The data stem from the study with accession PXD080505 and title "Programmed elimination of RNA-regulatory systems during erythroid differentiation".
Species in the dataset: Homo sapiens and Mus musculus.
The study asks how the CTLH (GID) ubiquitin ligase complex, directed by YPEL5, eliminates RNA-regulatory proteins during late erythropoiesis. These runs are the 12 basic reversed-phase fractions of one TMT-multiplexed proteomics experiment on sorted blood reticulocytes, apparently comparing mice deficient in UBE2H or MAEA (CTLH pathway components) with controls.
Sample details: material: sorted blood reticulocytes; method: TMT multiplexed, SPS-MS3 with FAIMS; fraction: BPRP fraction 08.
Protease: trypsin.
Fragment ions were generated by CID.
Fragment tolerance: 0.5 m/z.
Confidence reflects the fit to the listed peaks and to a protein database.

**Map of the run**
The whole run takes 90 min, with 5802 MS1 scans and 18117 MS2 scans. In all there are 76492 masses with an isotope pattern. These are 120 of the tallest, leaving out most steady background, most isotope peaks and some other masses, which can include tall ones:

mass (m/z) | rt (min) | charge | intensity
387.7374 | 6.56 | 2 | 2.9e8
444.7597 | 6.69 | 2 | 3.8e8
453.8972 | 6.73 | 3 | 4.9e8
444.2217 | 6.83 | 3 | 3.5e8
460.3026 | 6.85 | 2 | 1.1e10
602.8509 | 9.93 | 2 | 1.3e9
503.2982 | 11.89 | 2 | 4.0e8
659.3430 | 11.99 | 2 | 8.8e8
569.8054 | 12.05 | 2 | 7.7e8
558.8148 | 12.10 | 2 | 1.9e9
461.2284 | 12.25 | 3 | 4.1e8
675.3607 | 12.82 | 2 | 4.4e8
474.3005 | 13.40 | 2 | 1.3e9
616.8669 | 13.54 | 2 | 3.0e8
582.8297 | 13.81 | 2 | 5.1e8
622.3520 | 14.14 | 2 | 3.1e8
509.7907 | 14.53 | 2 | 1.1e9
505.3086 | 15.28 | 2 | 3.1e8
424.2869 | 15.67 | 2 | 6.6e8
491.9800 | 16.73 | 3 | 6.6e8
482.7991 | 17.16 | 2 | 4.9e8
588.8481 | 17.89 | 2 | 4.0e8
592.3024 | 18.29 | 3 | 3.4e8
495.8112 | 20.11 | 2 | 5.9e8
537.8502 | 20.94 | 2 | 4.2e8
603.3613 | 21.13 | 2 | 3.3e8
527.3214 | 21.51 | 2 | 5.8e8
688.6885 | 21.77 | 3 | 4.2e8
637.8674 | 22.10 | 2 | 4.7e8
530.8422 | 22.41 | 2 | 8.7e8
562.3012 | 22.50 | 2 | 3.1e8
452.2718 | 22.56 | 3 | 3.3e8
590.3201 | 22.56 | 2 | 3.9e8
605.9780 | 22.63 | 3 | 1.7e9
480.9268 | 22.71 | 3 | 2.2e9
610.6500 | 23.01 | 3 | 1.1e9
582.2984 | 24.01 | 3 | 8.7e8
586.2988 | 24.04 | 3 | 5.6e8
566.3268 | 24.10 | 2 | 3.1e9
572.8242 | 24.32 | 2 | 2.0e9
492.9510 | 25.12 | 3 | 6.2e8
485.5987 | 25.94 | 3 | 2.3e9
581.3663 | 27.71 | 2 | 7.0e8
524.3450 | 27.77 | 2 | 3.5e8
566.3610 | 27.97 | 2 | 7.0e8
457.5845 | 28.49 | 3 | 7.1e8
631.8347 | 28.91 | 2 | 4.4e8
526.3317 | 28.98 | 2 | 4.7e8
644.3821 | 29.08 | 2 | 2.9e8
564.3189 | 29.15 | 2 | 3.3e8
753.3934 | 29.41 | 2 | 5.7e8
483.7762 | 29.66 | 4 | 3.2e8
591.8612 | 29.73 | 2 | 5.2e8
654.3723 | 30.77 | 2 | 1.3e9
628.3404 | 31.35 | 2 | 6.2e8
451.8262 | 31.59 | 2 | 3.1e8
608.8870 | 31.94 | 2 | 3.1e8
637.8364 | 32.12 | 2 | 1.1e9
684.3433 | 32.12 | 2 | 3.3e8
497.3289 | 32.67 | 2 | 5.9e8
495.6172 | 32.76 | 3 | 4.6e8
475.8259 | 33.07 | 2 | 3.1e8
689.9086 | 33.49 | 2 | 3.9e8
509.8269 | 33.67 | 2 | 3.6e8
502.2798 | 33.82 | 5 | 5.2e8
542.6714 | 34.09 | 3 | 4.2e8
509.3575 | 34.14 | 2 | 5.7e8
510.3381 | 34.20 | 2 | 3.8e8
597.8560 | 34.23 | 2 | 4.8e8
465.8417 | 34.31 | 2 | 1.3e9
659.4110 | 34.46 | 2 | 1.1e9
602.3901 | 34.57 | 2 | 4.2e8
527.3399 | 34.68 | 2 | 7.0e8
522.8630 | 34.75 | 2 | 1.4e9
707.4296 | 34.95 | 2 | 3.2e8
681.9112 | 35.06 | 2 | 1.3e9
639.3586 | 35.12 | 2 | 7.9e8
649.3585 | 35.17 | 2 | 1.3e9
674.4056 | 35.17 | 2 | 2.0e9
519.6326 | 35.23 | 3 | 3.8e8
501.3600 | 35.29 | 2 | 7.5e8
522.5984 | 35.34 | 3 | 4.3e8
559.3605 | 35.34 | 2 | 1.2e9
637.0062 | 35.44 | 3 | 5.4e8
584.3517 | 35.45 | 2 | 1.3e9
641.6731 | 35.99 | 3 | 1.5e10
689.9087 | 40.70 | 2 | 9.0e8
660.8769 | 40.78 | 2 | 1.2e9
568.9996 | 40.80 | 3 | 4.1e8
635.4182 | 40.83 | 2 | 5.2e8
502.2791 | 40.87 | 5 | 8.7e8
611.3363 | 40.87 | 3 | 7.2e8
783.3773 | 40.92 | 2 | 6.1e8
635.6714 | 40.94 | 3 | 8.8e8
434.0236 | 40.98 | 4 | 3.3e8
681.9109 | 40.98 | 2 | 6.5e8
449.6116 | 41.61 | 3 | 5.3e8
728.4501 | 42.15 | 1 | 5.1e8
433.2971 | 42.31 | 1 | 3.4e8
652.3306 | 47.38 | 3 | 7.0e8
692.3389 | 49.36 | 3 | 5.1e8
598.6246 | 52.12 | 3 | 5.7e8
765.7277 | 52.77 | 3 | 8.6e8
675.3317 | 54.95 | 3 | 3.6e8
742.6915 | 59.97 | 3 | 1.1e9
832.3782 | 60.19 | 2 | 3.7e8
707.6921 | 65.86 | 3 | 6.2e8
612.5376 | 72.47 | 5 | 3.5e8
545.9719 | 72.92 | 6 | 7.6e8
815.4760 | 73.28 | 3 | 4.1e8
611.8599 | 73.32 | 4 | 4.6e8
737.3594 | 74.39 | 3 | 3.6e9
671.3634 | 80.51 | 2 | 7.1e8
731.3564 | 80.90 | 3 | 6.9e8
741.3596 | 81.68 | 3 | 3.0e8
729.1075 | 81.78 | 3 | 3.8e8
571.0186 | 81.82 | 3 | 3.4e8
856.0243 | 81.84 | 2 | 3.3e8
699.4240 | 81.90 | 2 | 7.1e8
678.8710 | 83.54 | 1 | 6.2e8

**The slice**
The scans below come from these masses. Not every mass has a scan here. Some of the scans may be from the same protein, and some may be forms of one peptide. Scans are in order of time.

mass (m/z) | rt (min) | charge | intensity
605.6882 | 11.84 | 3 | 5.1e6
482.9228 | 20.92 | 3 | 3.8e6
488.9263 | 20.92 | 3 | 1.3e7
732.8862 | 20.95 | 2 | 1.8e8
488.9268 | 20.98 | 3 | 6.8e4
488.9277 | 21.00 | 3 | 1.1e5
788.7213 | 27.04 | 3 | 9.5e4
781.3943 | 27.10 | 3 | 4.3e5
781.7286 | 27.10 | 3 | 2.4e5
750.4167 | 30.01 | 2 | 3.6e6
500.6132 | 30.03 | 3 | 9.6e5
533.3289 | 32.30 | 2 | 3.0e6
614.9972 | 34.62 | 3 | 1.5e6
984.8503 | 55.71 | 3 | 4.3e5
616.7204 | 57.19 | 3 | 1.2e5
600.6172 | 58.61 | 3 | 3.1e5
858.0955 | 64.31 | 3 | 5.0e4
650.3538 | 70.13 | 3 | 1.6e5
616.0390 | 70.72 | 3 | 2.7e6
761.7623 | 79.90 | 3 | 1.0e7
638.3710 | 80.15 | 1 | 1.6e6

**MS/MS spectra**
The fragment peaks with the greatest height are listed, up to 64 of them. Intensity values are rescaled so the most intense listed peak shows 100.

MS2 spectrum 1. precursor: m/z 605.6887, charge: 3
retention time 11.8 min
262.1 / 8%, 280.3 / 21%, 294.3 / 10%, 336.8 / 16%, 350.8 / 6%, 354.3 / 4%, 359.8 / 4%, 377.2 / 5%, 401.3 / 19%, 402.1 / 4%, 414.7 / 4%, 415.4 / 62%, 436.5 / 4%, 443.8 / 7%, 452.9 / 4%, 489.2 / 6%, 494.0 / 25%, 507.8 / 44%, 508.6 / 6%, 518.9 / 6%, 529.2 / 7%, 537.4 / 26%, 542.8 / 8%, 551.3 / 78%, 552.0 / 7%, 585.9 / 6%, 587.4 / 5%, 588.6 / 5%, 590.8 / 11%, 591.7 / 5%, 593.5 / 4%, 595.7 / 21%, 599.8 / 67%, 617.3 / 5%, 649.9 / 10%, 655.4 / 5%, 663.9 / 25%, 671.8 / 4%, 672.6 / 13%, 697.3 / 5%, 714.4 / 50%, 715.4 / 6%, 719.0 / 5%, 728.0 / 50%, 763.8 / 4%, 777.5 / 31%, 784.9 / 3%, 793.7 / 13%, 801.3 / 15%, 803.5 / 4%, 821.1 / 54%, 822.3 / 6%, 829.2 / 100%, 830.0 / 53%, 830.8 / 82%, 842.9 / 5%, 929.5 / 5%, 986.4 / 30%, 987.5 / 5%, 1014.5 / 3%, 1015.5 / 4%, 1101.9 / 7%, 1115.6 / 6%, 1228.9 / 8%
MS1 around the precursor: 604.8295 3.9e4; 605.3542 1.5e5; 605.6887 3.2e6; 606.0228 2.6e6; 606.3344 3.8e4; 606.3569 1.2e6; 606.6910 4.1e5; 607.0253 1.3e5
Peaks accounted for: y2 (262.1) | b1²⁺ (294.3) | b2²⁺ (350.8) | y7²⁺ (401.3) | b3²⁺ (415.4) | b4²⁺ (443.8) | y4 (489.2) | y9²⁺ (494.0) | b5²⁺ (507.8) | b6²⁺ (551.3) | b1 (587.4) | b7-H2O²⁺ (590.8) | y5 (617.3) | b8²⁺ (663.9) | a2 (672.6) | y6-NH3 (697.3) | y6 (714.4) | y6 iso1 (715.4) | b9²⁺ (728.0) | b10²⁺ (777.5) | y7 (801.3) | b11²⁺ (821.1) | y8 (929.5) | y9 (986.4) | y9 iso1 (987.5) | b5 (1014.5) | y10 (1115.6)
Candidates: {"[+229.1629]-K[+229.1629]LEGQSPQQVSR": "99%"}
From: Tax1-binding protein 1 homolog (Tax1bp1, Q3UKC1)

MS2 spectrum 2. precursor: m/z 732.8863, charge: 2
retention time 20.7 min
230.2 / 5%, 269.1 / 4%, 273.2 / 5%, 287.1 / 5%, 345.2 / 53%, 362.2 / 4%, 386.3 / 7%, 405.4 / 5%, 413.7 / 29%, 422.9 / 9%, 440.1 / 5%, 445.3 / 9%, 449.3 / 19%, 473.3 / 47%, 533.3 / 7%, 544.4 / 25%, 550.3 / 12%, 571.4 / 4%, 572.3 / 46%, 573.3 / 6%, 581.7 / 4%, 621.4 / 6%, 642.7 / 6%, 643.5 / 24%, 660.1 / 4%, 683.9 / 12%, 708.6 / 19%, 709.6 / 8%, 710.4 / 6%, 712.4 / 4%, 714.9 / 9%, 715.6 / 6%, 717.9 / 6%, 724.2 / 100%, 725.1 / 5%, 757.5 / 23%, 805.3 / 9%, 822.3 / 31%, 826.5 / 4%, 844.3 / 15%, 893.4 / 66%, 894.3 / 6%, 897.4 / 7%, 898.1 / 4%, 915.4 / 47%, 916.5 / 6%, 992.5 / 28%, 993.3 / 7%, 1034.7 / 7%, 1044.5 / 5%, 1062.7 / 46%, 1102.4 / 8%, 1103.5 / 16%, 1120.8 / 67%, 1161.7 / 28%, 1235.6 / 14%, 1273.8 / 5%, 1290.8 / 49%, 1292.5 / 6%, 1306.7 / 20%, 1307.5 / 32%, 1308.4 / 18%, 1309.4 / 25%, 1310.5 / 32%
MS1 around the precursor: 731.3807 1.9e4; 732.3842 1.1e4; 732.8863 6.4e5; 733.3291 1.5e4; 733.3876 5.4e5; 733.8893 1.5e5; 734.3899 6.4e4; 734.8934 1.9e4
Peaks accounted for: y2-NH3 (287.1) | b1 (345.2) | y3-NH3 (386.3) | a2 (445.3) | b2 (473.3) | y4-NH3 (533.3) | a3 (544.4) | y4 (550.3) | b3 (572.3) | b3 iso1 (573.3) | y5 (621.4) | b4 (643.5) | y6 (708.6) | y6 iso1 (709.6) | precursor-H2O²⁺ (724.2) | b5 (757.5) | y7-NH3 (805.3) | y7 (822.3) | b6-H2O (826.5) | b6 (844.3) | y8 (893.4) | y8 iso1 (894.3) | b7-H2O (897.4) | b7 (915.4) | b7 iso1 (916.5) | y9 (992.5) | a8 (1034.7) | b8-H2O (1044.5) | b8 (1062.7) | y10-NH3 (1103.5) | y10 (1120.8) | b9 (1161.7) | b10-NH3 (1273.8) | b10 (1290.8)
Candidates: {"[+229.1629]-DQVANSAFVER": "99%"}
From: Heat shock protein HSP 90-alpha (Hsp90aa1, P07901)

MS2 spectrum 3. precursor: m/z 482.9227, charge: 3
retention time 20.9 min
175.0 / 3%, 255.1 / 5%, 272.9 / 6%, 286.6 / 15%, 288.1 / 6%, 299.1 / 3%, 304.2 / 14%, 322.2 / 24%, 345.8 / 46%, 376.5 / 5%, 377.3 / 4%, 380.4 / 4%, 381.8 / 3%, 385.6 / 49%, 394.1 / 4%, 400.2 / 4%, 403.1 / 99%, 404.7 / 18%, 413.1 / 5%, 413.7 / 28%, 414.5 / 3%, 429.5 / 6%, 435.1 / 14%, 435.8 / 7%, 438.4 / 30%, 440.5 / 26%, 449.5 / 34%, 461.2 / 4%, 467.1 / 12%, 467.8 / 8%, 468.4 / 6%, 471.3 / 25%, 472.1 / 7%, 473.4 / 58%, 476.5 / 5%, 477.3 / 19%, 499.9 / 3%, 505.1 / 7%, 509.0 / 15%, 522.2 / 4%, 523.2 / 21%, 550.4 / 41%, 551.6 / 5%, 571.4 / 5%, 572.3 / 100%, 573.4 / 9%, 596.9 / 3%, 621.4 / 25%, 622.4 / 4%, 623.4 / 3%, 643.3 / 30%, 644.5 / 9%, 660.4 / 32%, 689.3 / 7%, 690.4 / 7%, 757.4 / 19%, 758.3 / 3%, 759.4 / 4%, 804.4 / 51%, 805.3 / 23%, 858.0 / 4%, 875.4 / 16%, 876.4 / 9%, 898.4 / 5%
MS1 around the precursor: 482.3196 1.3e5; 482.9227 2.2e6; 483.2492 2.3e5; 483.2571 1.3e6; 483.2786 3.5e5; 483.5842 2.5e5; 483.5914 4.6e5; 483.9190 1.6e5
Against scan 2, this peptide measures about 18.01 Da lighter. Recurring here: scan 2's b2, b4, b5, y4 and y5. Shifted by that mass: that scan's y6 to 690.4, y7 to 804.4, y8 to 875.4.
Peaks accounted for: y1 (175.0) | y2 (304.2) | b4²⁺ (322.2) | y6²⁺ (345.8) | y3 (403.1) | b6-H2O²⁺ (404.7) | b6²⁺ (413.7) | y8²⁺ (438.4) | b7-H2O²⁺ (440.5) | b7²⁺ (449.5) | b2 (473.4) | precursor-H2O³⁺ (477.3) | b8²⁺ (523.2) | y4 (550.4) | b3 or b9²⁺ (572.3) | y5 (621.4) | y5 iso1 (622.4) | b4 (643.3) | y6 (690.4) | b5 (757.4) | b5 iso1 (758.3) | y7 (804.4) | y7 iso1 (805.3) | y8 (875.4) | y8 iso1 (876.4)
Candidates: {"[+229.1629]-DQVANS[-18.0106]AFVER": "90%"}
From: Heat shock protein HSP 90-alpha (Hsp90aa1, P07901)

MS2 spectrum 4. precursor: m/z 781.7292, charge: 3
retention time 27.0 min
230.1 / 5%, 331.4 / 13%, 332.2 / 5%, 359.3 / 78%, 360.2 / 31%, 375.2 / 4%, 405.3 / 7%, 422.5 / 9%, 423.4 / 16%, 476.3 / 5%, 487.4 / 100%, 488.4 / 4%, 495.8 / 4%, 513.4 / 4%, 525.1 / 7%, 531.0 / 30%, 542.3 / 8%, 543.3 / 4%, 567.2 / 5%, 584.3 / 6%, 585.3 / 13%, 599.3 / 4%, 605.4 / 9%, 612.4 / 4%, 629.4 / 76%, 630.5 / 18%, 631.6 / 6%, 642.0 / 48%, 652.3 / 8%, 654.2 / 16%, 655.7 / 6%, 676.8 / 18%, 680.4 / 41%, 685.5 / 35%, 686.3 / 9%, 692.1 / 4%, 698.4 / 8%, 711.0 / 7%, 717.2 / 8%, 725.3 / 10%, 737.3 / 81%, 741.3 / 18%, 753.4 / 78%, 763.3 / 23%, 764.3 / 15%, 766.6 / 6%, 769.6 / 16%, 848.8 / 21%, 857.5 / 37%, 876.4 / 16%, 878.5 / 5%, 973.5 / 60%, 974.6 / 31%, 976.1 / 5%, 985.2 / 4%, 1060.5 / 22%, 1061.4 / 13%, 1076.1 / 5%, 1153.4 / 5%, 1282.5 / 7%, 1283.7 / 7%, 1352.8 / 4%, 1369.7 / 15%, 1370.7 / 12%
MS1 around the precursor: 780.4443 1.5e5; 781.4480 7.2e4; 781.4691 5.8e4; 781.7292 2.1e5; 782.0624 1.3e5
Peaks accounted for: y3 (375.2) | y4 (476.3) | y9²⁺ (487.4) | y10²⁺ (531.0) | b3 (542.3) | y5 (605.4) | b4-NH3 (612.4) | b4 (629.4) | b4 iso1 (630.5) | b10²⁺ (642.0) | b11-H2O²⁺ or b11-NH3²⁺ (676.8) | b11²⁺ (685.5) | a5 (698.4) | y13²⁺ (717.2) | y16²⁺ (857.5) | y8 (876.4) | y9 (973.5) | y9 iso1 (974.6) | y10 (1060.5) | y10 iso1 (1061.4) | b10 (1282.5) | b11 (1369.7) | b11 iso1 (1370.7)
Candidates: {"[+229.1629]-AQLSPPSDQESPPSSETSIR via the M+1 peak": "99%"}
From: Chloride channel protein 2 (Clcn2, Q9R0A1)

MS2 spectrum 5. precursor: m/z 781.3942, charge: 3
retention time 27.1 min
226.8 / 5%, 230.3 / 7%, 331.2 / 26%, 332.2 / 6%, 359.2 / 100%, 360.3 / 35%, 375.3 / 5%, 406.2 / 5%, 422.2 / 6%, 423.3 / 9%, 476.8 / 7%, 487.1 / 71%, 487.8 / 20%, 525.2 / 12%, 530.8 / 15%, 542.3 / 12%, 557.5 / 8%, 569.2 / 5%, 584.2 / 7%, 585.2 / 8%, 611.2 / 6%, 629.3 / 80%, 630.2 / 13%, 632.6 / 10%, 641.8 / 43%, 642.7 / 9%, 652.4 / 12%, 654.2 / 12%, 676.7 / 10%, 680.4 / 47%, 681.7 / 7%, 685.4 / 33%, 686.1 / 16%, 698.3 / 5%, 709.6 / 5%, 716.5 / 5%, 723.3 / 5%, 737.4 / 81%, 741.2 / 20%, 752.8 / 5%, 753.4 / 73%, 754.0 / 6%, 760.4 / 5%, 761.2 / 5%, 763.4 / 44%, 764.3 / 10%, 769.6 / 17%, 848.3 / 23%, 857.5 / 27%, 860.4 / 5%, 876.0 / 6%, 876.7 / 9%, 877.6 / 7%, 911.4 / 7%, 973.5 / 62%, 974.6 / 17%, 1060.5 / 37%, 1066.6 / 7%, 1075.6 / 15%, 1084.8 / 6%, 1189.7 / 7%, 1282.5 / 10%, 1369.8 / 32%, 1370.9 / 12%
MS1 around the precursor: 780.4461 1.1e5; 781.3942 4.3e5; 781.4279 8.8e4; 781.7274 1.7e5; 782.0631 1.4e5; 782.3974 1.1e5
Peaks accounted for: y3 (375.3) | y9²⁺ (487.1) | b3-NH3 (525.2) | y10²⁺ (530.8) | b3 (542.3) | b4 (629.3) | b4 iso1 (630.2) | b10²⁺ (641.8) | b11²⁺ (685.4) | y14²⁺ (760.4) | y7-H2O (761.2) | y16-H2O²⁺ (848.3) | y16²⁺ (857.5) | b15-H2O²⁺ (860.4) | y8 (876.7) | y9 (973.5) | y9 iso1 (974.6) | y10 (1060.5) | b19-H2O²⁺ (1075.6) | b19²⁺ (1084.8) | y11 (1189.7) | b10 (1282.5) | b11 (1369.8) | b11 iso1 (1370.9)
Candidates: {"[+229.1629]-AQLSPPSDQESPPSSETSIR": "99%"}
From: Chloride channel protein 2 (Clcn2, Q9R0A1)

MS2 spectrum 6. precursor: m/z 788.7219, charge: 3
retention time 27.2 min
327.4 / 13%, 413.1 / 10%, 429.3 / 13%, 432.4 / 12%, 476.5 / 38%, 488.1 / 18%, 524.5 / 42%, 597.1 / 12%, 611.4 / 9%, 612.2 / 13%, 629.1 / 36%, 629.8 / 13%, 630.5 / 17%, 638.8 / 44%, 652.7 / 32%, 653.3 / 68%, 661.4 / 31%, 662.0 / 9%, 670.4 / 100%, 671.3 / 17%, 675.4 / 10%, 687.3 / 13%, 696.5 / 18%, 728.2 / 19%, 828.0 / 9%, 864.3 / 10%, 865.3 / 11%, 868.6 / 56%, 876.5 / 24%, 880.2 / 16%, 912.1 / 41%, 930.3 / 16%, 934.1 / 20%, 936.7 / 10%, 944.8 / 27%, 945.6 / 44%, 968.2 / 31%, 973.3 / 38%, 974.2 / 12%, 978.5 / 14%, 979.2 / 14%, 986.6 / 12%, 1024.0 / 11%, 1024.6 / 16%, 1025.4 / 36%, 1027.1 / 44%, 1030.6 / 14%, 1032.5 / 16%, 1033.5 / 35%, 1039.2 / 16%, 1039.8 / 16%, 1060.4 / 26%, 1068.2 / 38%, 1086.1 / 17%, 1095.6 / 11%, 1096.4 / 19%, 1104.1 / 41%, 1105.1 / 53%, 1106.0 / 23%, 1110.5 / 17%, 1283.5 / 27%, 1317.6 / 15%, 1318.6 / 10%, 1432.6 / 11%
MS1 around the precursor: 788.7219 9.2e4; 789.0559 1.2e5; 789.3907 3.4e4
Compared with scan 5, this peptide measures about 21.98 Da heavier. Shared peaks include that scan's b4, y8, y9 and y10. Shifted by that mass, divided by the ion's charge: scan 5's b10²⁺ to 652.7, b11²⁺ to 696.5, b19²⁺ to 1095.6, y16²⁺ to 868.6.
Peaks accounted for: b2 (429.3) | y4 (476.5) | b4-NH3 (612.2) | b4 (629.1) | b10²⁺ (652.7) | b11-H2O²⁺ (687.3) | b11²⁺ (696.5) | y13²⁺ (728.2) | b14-H2O²⁺ (828.0) | y16²⁺ (868.6) | y8 (876.5) | b15²⁺ (880.2) | y17²⁺ (912.1) | b16²⁺ (944.8) | y18²⁺ (968.2) | y9 (973.3) | y9 iso1 (974.2) | b17-H2O²⁺ (986.6) | y19²⁺ (1032.5) | b18²⁺ (1039.2) | y10 (1060.4) | b19²⁺ (1095.6) | y12 (1317.6) | y12 iso1 (1318.6)
Candidates: {"[+229.1629]-AQLSPPSDQESPPSSETSIR with a sodium ion in place of a proton (+21.982 Da) (unlocalised)": "90%"}
From: Chloride channel protein 2 (Clcn2, Q9R0A1)

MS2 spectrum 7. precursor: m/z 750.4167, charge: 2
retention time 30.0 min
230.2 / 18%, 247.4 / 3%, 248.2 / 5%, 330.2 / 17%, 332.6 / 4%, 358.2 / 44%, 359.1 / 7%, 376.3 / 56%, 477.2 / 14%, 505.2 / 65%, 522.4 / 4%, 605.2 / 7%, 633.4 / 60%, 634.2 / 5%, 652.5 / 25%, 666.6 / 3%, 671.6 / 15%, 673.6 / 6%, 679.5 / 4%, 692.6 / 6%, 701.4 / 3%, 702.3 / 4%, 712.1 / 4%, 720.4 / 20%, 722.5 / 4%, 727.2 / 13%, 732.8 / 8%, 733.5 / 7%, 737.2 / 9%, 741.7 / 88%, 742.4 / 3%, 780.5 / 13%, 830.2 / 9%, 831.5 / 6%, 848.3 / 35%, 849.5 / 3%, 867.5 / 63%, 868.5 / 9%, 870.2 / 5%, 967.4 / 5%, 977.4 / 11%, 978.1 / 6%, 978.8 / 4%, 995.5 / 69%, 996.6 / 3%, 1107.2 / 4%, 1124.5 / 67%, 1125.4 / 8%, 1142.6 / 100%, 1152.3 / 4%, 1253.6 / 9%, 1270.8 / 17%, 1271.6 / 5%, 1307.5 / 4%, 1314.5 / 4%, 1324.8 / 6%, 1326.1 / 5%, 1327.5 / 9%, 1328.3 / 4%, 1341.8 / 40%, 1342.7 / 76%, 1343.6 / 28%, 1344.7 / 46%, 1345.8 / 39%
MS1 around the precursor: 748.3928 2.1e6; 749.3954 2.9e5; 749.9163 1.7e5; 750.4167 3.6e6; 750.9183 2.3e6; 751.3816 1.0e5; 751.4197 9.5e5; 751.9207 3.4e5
Peaks accounted for: a1 (330.2) | b1 (358.2) | b1 iso1 (359.1) | y1 (376.3) | a2 (477.2) | y2 or b2 (505.2) | b3 (633.4) | b3 iso1 (634.2) | y3 (652.5) | b4-H2O (702.3) | b4 (720.4) | precursor-H2O²⁺ (741.7) | y4 (780.5) | b5 (848.3) | y5 (867.5) | y5 iso1 (868.5) | a6 (967.4) | b6-H2O (977.4) | y6 (995.5) | y6 iso1 (996.6) | b7 (1124.5) | b7 iso1 (1125.4) | y7 (1142.6)
Candidates: {"[+229.1629]-QFQSQFEK[+229.1629]": "99%"}
From: Phosphatidylinositol 4-kinase type 2-beta (Pi4k2b, Q8CBQ5)

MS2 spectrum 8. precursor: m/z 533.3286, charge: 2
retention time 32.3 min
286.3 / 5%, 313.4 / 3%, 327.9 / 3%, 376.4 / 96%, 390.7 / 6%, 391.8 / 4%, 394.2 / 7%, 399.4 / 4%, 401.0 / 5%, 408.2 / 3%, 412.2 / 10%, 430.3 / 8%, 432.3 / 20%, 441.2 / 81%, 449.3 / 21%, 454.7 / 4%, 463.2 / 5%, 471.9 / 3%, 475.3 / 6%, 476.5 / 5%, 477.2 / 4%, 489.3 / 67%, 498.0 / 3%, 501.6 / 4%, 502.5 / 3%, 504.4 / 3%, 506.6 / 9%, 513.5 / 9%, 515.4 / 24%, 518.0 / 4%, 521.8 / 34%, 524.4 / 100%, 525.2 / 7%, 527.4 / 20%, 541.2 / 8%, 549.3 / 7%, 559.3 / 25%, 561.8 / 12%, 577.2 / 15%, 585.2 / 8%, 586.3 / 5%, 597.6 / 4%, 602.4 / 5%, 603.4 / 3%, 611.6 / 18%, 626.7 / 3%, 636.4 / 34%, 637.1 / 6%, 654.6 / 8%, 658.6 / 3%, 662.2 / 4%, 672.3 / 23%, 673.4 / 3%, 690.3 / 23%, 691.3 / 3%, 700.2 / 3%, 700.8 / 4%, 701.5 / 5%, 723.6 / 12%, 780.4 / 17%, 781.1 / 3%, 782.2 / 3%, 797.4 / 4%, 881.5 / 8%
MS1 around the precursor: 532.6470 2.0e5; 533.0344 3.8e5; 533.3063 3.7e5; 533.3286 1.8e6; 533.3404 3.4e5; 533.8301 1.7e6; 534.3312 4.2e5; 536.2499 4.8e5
Peaks accounted for: b3 (286.3) | b5-H2O (412.2) | b5 (430.3) | y6-H2O²⁺ (432.3) | y6²⁺ (441.2) | y2 (489.3) | precursor-H2O²⁺ (524.4) | a6 (549.3) | b6-H2O (559.3) | b6 (577.2) | y3 (636.4) | b7-H2O (672.3) | b7-H2O iso1 (673.4) | b7 (690.3) | b7 iso1 (691.3) | y5 (780.4) | y6 (881.5)
Candidates: {"IATGSFLK[+229.1629]": "99%"}
From: Bifunctional phosphoribosylaminoimidazole carboxylase/phosphoribosylaminoimidazole succinocarboxamide synthetase (Paics, Q9DCL9)

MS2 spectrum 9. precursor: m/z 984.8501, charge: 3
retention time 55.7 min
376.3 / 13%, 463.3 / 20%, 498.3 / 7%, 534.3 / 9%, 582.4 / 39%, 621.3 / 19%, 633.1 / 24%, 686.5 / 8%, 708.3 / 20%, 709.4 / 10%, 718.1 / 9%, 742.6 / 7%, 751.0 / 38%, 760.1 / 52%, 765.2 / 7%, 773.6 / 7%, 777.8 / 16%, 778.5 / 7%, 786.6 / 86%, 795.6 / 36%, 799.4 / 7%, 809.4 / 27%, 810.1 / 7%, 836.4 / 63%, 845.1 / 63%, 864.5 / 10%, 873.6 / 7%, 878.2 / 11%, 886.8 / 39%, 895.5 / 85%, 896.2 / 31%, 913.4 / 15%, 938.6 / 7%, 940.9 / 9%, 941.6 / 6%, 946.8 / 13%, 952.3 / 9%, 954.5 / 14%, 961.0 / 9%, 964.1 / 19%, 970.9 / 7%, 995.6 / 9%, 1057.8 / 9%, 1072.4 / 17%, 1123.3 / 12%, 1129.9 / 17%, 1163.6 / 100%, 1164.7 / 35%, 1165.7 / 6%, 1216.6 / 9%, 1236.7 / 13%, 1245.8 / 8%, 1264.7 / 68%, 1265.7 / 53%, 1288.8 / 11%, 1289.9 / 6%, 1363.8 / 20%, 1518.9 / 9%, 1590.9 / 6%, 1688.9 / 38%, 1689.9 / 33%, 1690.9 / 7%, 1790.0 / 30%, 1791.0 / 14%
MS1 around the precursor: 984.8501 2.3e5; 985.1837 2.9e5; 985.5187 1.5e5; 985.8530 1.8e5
Peaks accounted for: y1 (376.3) | y2 (463.3) | y7²⁺ (498.3) | y3 (534.3) | y9²⁺ (582.4) | y4 (621.3) | y10²⁺ (633.1) | b4 (686.5) | y5 (708.3) | y5 iso1 (709.4) | y12²⁺ (718.1) | b12-H2O²⁺ (751.0) | b12²⁺ (760.1) | b13-H2O²⁺ (786.6) | b13²⁺ (795.6) | b5 (799.4) | y6 (809.4) | b14²⁺ (845.1) | b15-H2O²⁺ (886.8) | b15²⁺ (895.5) | b6 (913.4) | y7 (995.6) | b18²⁺ (1072.4) | b19²⁺ (1123.3) | y9 (1163.6) | y9 iso1 (1164.7) | b9 (1216.6) | b22-H2O²⁺ (1236.7) | b22²⁺ (1245.8) | y10 (1264.7) | y10 iso1 (1265.7) | y11 (1363.8) | b12 (1518.9) | b14 (1688.9) | b14 iso1 (1689.9) | b15 (1790.0) | b15 iso1 (1791.0)
Candidates: {"[+229.1629]-TQLNLNSESSNTAVTPAWTSSASK[+229.1629]": "99%"}
From: MICAL-like protein 2 (Micall2, Q3TN34)

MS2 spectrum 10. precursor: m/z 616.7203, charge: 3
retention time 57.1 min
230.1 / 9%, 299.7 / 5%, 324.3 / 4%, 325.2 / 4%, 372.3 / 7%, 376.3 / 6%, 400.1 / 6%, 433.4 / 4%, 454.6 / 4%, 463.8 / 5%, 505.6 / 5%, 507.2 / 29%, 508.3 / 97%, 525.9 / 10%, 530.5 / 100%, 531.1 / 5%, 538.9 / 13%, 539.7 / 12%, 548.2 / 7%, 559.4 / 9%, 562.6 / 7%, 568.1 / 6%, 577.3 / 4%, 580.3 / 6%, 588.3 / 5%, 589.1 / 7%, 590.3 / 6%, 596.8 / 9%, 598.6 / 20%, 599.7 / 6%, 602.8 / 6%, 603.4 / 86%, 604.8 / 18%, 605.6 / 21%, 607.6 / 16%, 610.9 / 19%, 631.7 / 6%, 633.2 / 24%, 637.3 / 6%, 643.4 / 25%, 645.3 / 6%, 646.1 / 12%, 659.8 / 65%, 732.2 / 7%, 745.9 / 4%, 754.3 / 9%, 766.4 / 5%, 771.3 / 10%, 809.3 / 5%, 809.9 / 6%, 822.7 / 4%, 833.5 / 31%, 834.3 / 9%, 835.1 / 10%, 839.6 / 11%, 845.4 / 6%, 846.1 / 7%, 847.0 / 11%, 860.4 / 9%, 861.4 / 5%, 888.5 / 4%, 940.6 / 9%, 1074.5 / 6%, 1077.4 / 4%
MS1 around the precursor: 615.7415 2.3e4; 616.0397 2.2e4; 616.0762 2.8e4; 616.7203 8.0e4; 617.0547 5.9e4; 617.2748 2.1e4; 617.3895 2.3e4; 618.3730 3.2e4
Peaks accounted for: y1 (376.3) | y2 (433.4) | y7²⁺ (505.6) | y3 (530.5) | b4-H2O (580.3) | b4 (598.6) | b4 iso1 (599.7) | b9²⁺ (603.4) | precursor-H2O³⁺ (610.9) | y4 (643.4) | b10²⁺ (659.8) | y5 (771.3) | b6 (839.6) | b7 (940.6)
Candidates: {"[+229.1629]-VVAVLQTHQLPGK[+229.1629]": "99%"}
From: Bifunctional peptidase and arginyl-hydroxylase JMJD5 (Kdm8, Q9CXT6)

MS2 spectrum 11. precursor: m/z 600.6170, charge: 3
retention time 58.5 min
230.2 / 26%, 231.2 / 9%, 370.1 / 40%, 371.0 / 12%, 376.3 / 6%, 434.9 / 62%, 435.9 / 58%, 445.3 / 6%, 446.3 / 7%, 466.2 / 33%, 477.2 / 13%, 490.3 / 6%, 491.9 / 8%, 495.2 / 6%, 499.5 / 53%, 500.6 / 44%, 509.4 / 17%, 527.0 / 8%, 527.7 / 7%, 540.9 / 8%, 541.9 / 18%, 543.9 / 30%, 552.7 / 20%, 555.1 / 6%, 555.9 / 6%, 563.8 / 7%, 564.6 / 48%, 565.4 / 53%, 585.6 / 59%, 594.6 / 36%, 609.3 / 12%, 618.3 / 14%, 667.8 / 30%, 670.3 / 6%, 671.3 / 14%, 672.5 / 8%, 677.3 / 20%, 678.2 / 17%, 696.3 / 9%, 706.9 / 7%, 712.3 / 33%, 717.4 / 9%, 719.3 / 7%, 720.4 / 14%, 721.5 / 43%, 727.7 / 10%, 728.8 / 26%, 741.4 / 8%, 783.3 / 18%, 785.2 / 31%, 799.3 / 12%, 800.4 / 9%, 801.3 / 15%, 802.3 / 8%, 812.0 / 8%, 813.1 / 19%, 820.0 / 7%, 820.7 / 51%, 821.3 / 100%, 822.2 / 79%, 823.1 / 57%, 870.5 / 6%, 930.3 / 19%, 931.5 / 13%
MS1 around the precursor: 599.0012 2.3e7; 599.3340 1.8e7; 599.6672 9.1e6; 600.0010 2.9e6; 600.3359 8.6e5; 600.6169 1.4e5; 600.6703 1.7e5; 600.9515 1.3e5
Peaks accounted for: b4²⁺ (370.1) | y4 (466.2) | b6²⁺ (509.4) | b7²⁺ (552.7) | y5 (565.4) | precursor-H2O³⁺ (594.6) | b8-H2O²⁺ (609.3) | b8²⁺ (618.3) | b9²⁺ (667.8) | y6 (696.3) | y12²⁺ (717.4) | b10²⁺ (741.4) | y7 (783.3) | b11²⁺ (785.2) | b5 (870.5) | y8 (930.3) | y8 iso1 (931.5)
Candidates: {"[+229.1629]-HENEMFSMVFSGR": "99%"}
From: V-type proton ATPase 116 kDa subunit a 1 (Atp6v0a1, Q9Z1G4)

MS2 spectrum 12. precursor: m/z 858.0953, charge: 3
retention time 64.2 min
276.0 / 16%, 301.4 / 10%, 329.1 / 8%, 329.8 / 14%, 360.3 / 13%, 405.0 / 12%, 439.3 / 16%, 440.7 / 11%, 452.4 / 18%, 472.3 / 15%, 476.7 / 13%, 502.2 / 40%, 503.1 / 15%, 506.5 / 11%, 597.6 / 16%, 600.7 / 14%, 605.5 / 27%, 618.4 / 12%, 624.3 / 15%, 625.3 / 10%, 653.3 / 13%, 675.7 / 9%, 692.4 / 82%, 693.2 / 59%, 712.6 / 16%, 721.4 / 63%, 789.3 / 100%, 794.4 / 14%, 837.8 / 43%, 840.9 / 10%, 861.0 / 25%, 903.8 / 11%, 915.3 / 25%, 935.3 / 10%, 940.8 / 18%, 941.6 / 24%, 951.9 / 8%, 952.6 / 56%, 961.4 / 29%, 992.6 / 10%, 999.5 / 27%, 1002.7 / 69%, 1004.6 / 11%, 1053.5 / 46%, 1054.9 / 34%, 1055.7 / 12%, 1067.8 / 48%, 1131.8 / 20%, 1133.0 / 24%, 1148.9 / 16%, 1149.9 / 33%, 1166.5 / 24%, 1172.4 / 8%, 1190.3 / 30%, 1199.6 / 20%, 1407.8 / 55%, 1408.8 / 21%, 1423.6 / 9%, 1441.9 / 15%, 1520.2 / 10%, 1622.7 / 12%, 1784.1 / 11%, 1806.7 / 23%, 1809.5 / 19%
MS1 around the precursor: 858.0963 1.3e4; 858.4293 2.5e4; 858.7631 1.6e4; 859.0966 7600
Peaks accounted for: y2 (276.0) | b1 (329.1) | y3 (439.3) | b6²⁺ (452.4) | y7²⁺ (476.7) | b3 (605.5) | b4 (692.4) | y11²⁺ (721.4) | y6 (789.3) | y15²⁺ (940.8) | b14-H2O²⁺ (951.9) | y7 (952.6) | b14²⁺ (961.4) | b7 (1002.7) | y8 (1053.5) | b16²⁺ (1067.8) | b8 (1131.8) | b17²⁺ (1148.9) | y9 (1166.5) | b18²⁺ (1199.6)
Candidates: {"[+229.1629]-VYLSPNVEC[+57.0215]DLTYHNVYTR": "99%"}
From: Ubiquitin-protein ligase E3A (Ube3a, O08759)

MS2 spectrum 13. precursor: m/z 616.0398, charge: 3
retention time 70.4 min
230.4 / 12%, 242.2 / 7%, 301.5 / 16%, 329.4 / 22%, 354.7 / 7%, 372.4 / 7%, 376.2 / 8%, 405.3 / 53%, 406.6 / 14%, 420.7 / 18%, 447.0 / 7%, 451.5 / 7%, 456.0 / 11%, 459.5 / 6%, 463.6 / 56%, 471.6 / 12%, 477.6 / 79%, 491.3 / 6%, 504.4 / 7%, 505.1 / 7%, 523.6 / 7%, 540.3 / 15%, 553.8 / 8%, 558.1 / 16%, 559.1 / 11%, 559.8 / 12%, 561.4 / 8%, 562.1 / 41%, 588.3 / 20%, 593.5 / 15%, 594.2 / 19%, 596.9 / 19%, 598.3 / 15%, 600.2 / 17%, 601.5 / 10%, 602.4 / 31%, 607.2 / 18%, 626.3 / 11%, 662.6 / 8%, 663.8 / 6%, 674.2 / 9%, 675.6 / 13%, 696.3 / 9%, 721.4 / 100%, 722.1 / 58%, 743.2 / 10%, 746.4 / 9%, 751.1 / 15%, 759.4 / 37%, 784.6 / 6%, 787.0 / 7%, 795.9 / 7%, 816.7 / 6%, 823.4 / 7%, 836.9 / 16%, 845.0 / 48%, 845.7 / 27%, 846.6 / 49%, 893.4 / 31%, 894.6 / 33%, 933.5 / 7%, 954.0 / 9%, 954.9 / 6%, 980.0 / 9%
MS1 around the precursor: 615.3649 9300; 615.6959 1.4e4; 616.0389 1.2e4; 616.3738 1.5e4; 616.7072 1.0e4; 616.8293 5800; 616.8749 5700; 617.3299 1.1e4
Peaks accounted for: b1 (329.4) | y3 (405.3) | b5²⁺ (477.6) | b9²⁺ (721.4) | y11²⁺ (759.4) | b10²⁺ (787.0) | b11²⁺ (836.9) | y7 (893.4)
Candidates: {"[+229.1629]-VK[+229.1629]PGLPYLDMVR": "99%"}
From: Delta-aminolevulinic acid dehydratase (Alad, P10518)

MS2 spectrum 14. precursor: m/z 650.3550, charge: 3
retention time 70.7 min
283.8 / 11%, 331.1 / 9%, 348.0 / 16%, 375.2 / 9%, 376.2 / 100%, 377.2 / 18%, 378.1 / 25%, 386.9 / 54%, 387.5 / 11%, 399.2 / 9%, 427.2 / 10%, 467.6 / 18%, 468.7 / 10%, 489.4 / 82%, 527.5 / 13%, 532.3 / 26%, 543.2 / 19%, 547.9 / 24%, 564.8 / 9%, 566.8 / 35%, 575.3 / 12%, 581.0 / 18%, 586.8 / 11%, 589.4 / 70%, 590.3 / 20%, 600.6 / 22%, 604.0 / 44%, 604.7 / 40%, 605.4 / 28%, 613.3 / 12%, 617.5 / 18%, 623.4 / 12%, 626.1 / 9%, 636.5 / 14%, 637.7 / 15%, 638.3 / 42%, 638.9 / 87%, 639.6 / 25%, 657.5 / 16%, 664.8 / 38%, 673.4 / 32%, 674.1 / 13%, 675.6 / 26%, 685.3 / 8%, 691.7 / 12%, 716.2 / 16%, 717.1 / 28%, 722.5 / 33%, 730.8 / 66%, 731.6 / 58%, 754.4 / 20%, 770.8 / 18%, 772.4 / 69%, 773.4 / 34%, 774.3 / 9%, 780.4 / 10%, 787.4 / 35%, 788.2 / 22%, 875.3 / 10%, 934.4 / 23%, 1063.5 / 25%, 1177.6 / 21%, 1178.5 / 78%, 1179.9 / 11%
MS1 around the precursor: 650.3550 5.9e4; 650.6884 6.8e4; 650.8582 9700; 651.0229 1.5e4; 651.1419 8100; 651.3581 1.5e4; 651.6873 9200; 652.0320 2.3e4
Peaks accounted for: y1 (376.2) | y1 iso1 (377.2) | y5²⁺ (386.9) | b6²⁺ (467.6) | y2 (489.4) | b7²⁺ (532.3) | a3 (575.3) | b8²⁺ (589.4) | y9²⁺ (617.5) | b9²⁺ (638.3) | y4-H2O (657.5) | b10²⁺ (673.4) | y10²⁺ (674.1) | b4 (716.2) | b11²⁺ (730.8) | y5-H2O (754.4) | y5 (772.4) | y5 iso1 (773.4) | b5 or b12²⁺ (787.4) | b6 (934.4) | b7 (1063.5) | b8 (1177.6)
Candidates: {"[+229.1629]-LEMIAM[+15.9949]ENPADLK[+229.1629]": "90%", "[+229.1629]-LEM[+15.9949]IAMENPADLK[+229.1629]": "5%"}
Same sequence; the site is what is uncertain.
From: Ubiquitin-protein ligase E3A (Ube3a, O08759)

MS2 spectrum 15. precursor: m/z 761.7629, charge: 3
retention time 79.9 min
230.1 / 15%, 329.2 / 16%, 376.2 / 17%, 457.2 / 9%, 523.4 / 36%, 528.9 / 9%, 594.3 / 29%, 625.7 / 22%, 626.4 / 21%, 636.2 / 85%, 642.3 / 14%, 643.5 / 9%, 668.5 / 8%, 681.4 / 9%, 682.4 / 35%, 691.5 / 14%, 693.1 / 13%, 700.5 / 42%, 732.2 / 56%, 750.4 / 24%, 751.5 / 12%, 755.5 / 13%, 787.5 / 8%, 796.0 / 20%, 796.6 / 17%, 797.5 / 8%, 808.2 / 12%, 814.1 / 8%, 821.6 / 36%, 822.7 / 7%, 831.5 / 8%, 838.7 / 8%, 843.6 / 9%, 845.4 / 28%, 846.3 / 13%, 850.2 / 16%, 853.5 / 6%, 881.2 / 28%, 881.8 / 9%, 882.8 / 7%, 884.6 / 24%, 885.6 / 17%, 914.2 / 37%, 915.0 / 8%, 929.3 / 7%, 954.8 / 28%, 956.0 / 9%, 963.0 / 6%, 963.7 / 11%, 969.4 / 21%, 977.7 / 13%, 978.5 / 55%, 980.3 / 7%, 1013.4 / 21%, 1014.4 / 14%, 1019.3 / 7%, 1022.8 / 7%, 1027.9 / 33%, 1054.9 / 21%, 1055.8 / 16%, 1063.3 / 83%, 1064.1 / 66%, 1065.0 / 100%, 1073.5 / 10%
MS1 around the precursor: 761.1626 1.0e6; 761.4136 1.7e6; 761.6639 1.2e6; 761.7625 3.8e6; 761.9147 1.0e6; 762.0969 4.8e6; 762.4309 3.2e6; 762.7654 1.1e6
Peaks accounted for: none
Candidates: no reliable match

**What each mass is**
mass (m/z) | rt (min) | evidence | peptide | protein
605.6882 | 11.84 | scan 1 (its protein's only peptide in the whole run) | [+229.1629]-K[+229.1629]LEGQSPQQVSR | Tax1bp1 (rests on one peptide)
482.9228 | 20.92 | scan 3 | [+229.1629]-DQVANS[-18.0106]AFVER | Hsp90aa1
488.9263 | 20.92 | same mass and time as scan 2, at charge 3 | [+229.1629]-DQVANSAFVER | Hsp90aa1
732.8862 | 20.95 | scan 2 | [+229.1629]-DQVANSAFVER | Hsp90aa1
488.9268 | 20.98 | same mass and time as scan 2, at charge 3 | [+229.1629]-DQVANSAFVER | Hsp90aa1
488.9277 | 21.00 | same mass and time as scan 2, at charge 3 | [+229.1629]-DQVANSAFVER | Hsp90aa1
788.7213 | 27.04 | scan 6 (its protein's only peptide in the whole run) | [+229.1629]-AQLSPPSDQESPPSSETSIR plus a sodium ion in place of a proton (+21.982 Da), site not determined | Clcn2 (rests on one peptide)
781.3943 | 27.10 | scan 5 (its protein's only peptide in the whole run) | [+229.1629]-AQLSPPSDQESPPSSETSIR | Clcn2 (rests on one peptide)
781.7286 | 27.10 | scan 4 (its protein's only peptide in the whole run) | [+229.1629]-AQLSPPSDQESPPSSETSIR via the M+1 peak | Clcn2 (rests on one peptide)
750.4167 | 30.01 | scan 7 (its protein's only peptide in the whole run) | [+229.1629]-QFQSQFEK[+229.1629] | Pi4k2b (rests on one peptide)
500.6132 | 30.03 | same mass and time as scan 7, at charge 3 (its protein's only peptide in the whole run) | [+229.1629]-QFQSQFEK[+229.1629] | Pi4k2b (rests on one peptide)
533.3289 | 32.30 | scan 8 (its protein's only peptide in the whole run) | IATGSFLK[+229.1629] | Paics (rests on one peptide)
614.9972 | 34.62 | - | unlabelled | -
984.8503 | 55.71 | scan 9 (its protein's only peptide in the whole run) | [+229.1629]-TQLNLNSESSNTAVTPAWTSSASK[+229.1629] | Micall2 (rests on one peptide)
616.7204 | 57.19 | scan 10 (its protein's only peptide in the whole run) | [+229.1629]-VVAVLQTHQLPGK[+229.1629] | Kdm8 (rests on one peptide)
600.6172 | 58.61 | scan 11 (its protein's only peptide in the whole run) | [+229.1629]-HENEMFSMVFSGR | Atp6v0a1 (rests on one peptide)
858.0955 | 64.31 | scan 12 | [+229.1629]-VYLSPNVEC[+57.0215]DLTYHNVYTR | Ube3a
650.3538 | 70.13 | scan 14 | [+229.1629]-LEMIAM[+15.9949]ENPADLK[+229.1629] (site uncertain) | Ube3a
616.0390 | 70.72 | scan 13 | [+229.1629]-VK[+229.1629]PGLPYLDMVR | Alad
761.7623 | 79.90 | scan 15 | unlabelled | -
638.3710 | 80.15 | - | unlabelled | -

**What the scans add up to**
- Scans 12 and 14: 2 peptides of Ubiquitin-protein ligase E3A (Ube3a, O08759). These scans cover residues 256-274 and 535-547 of its 870 residues.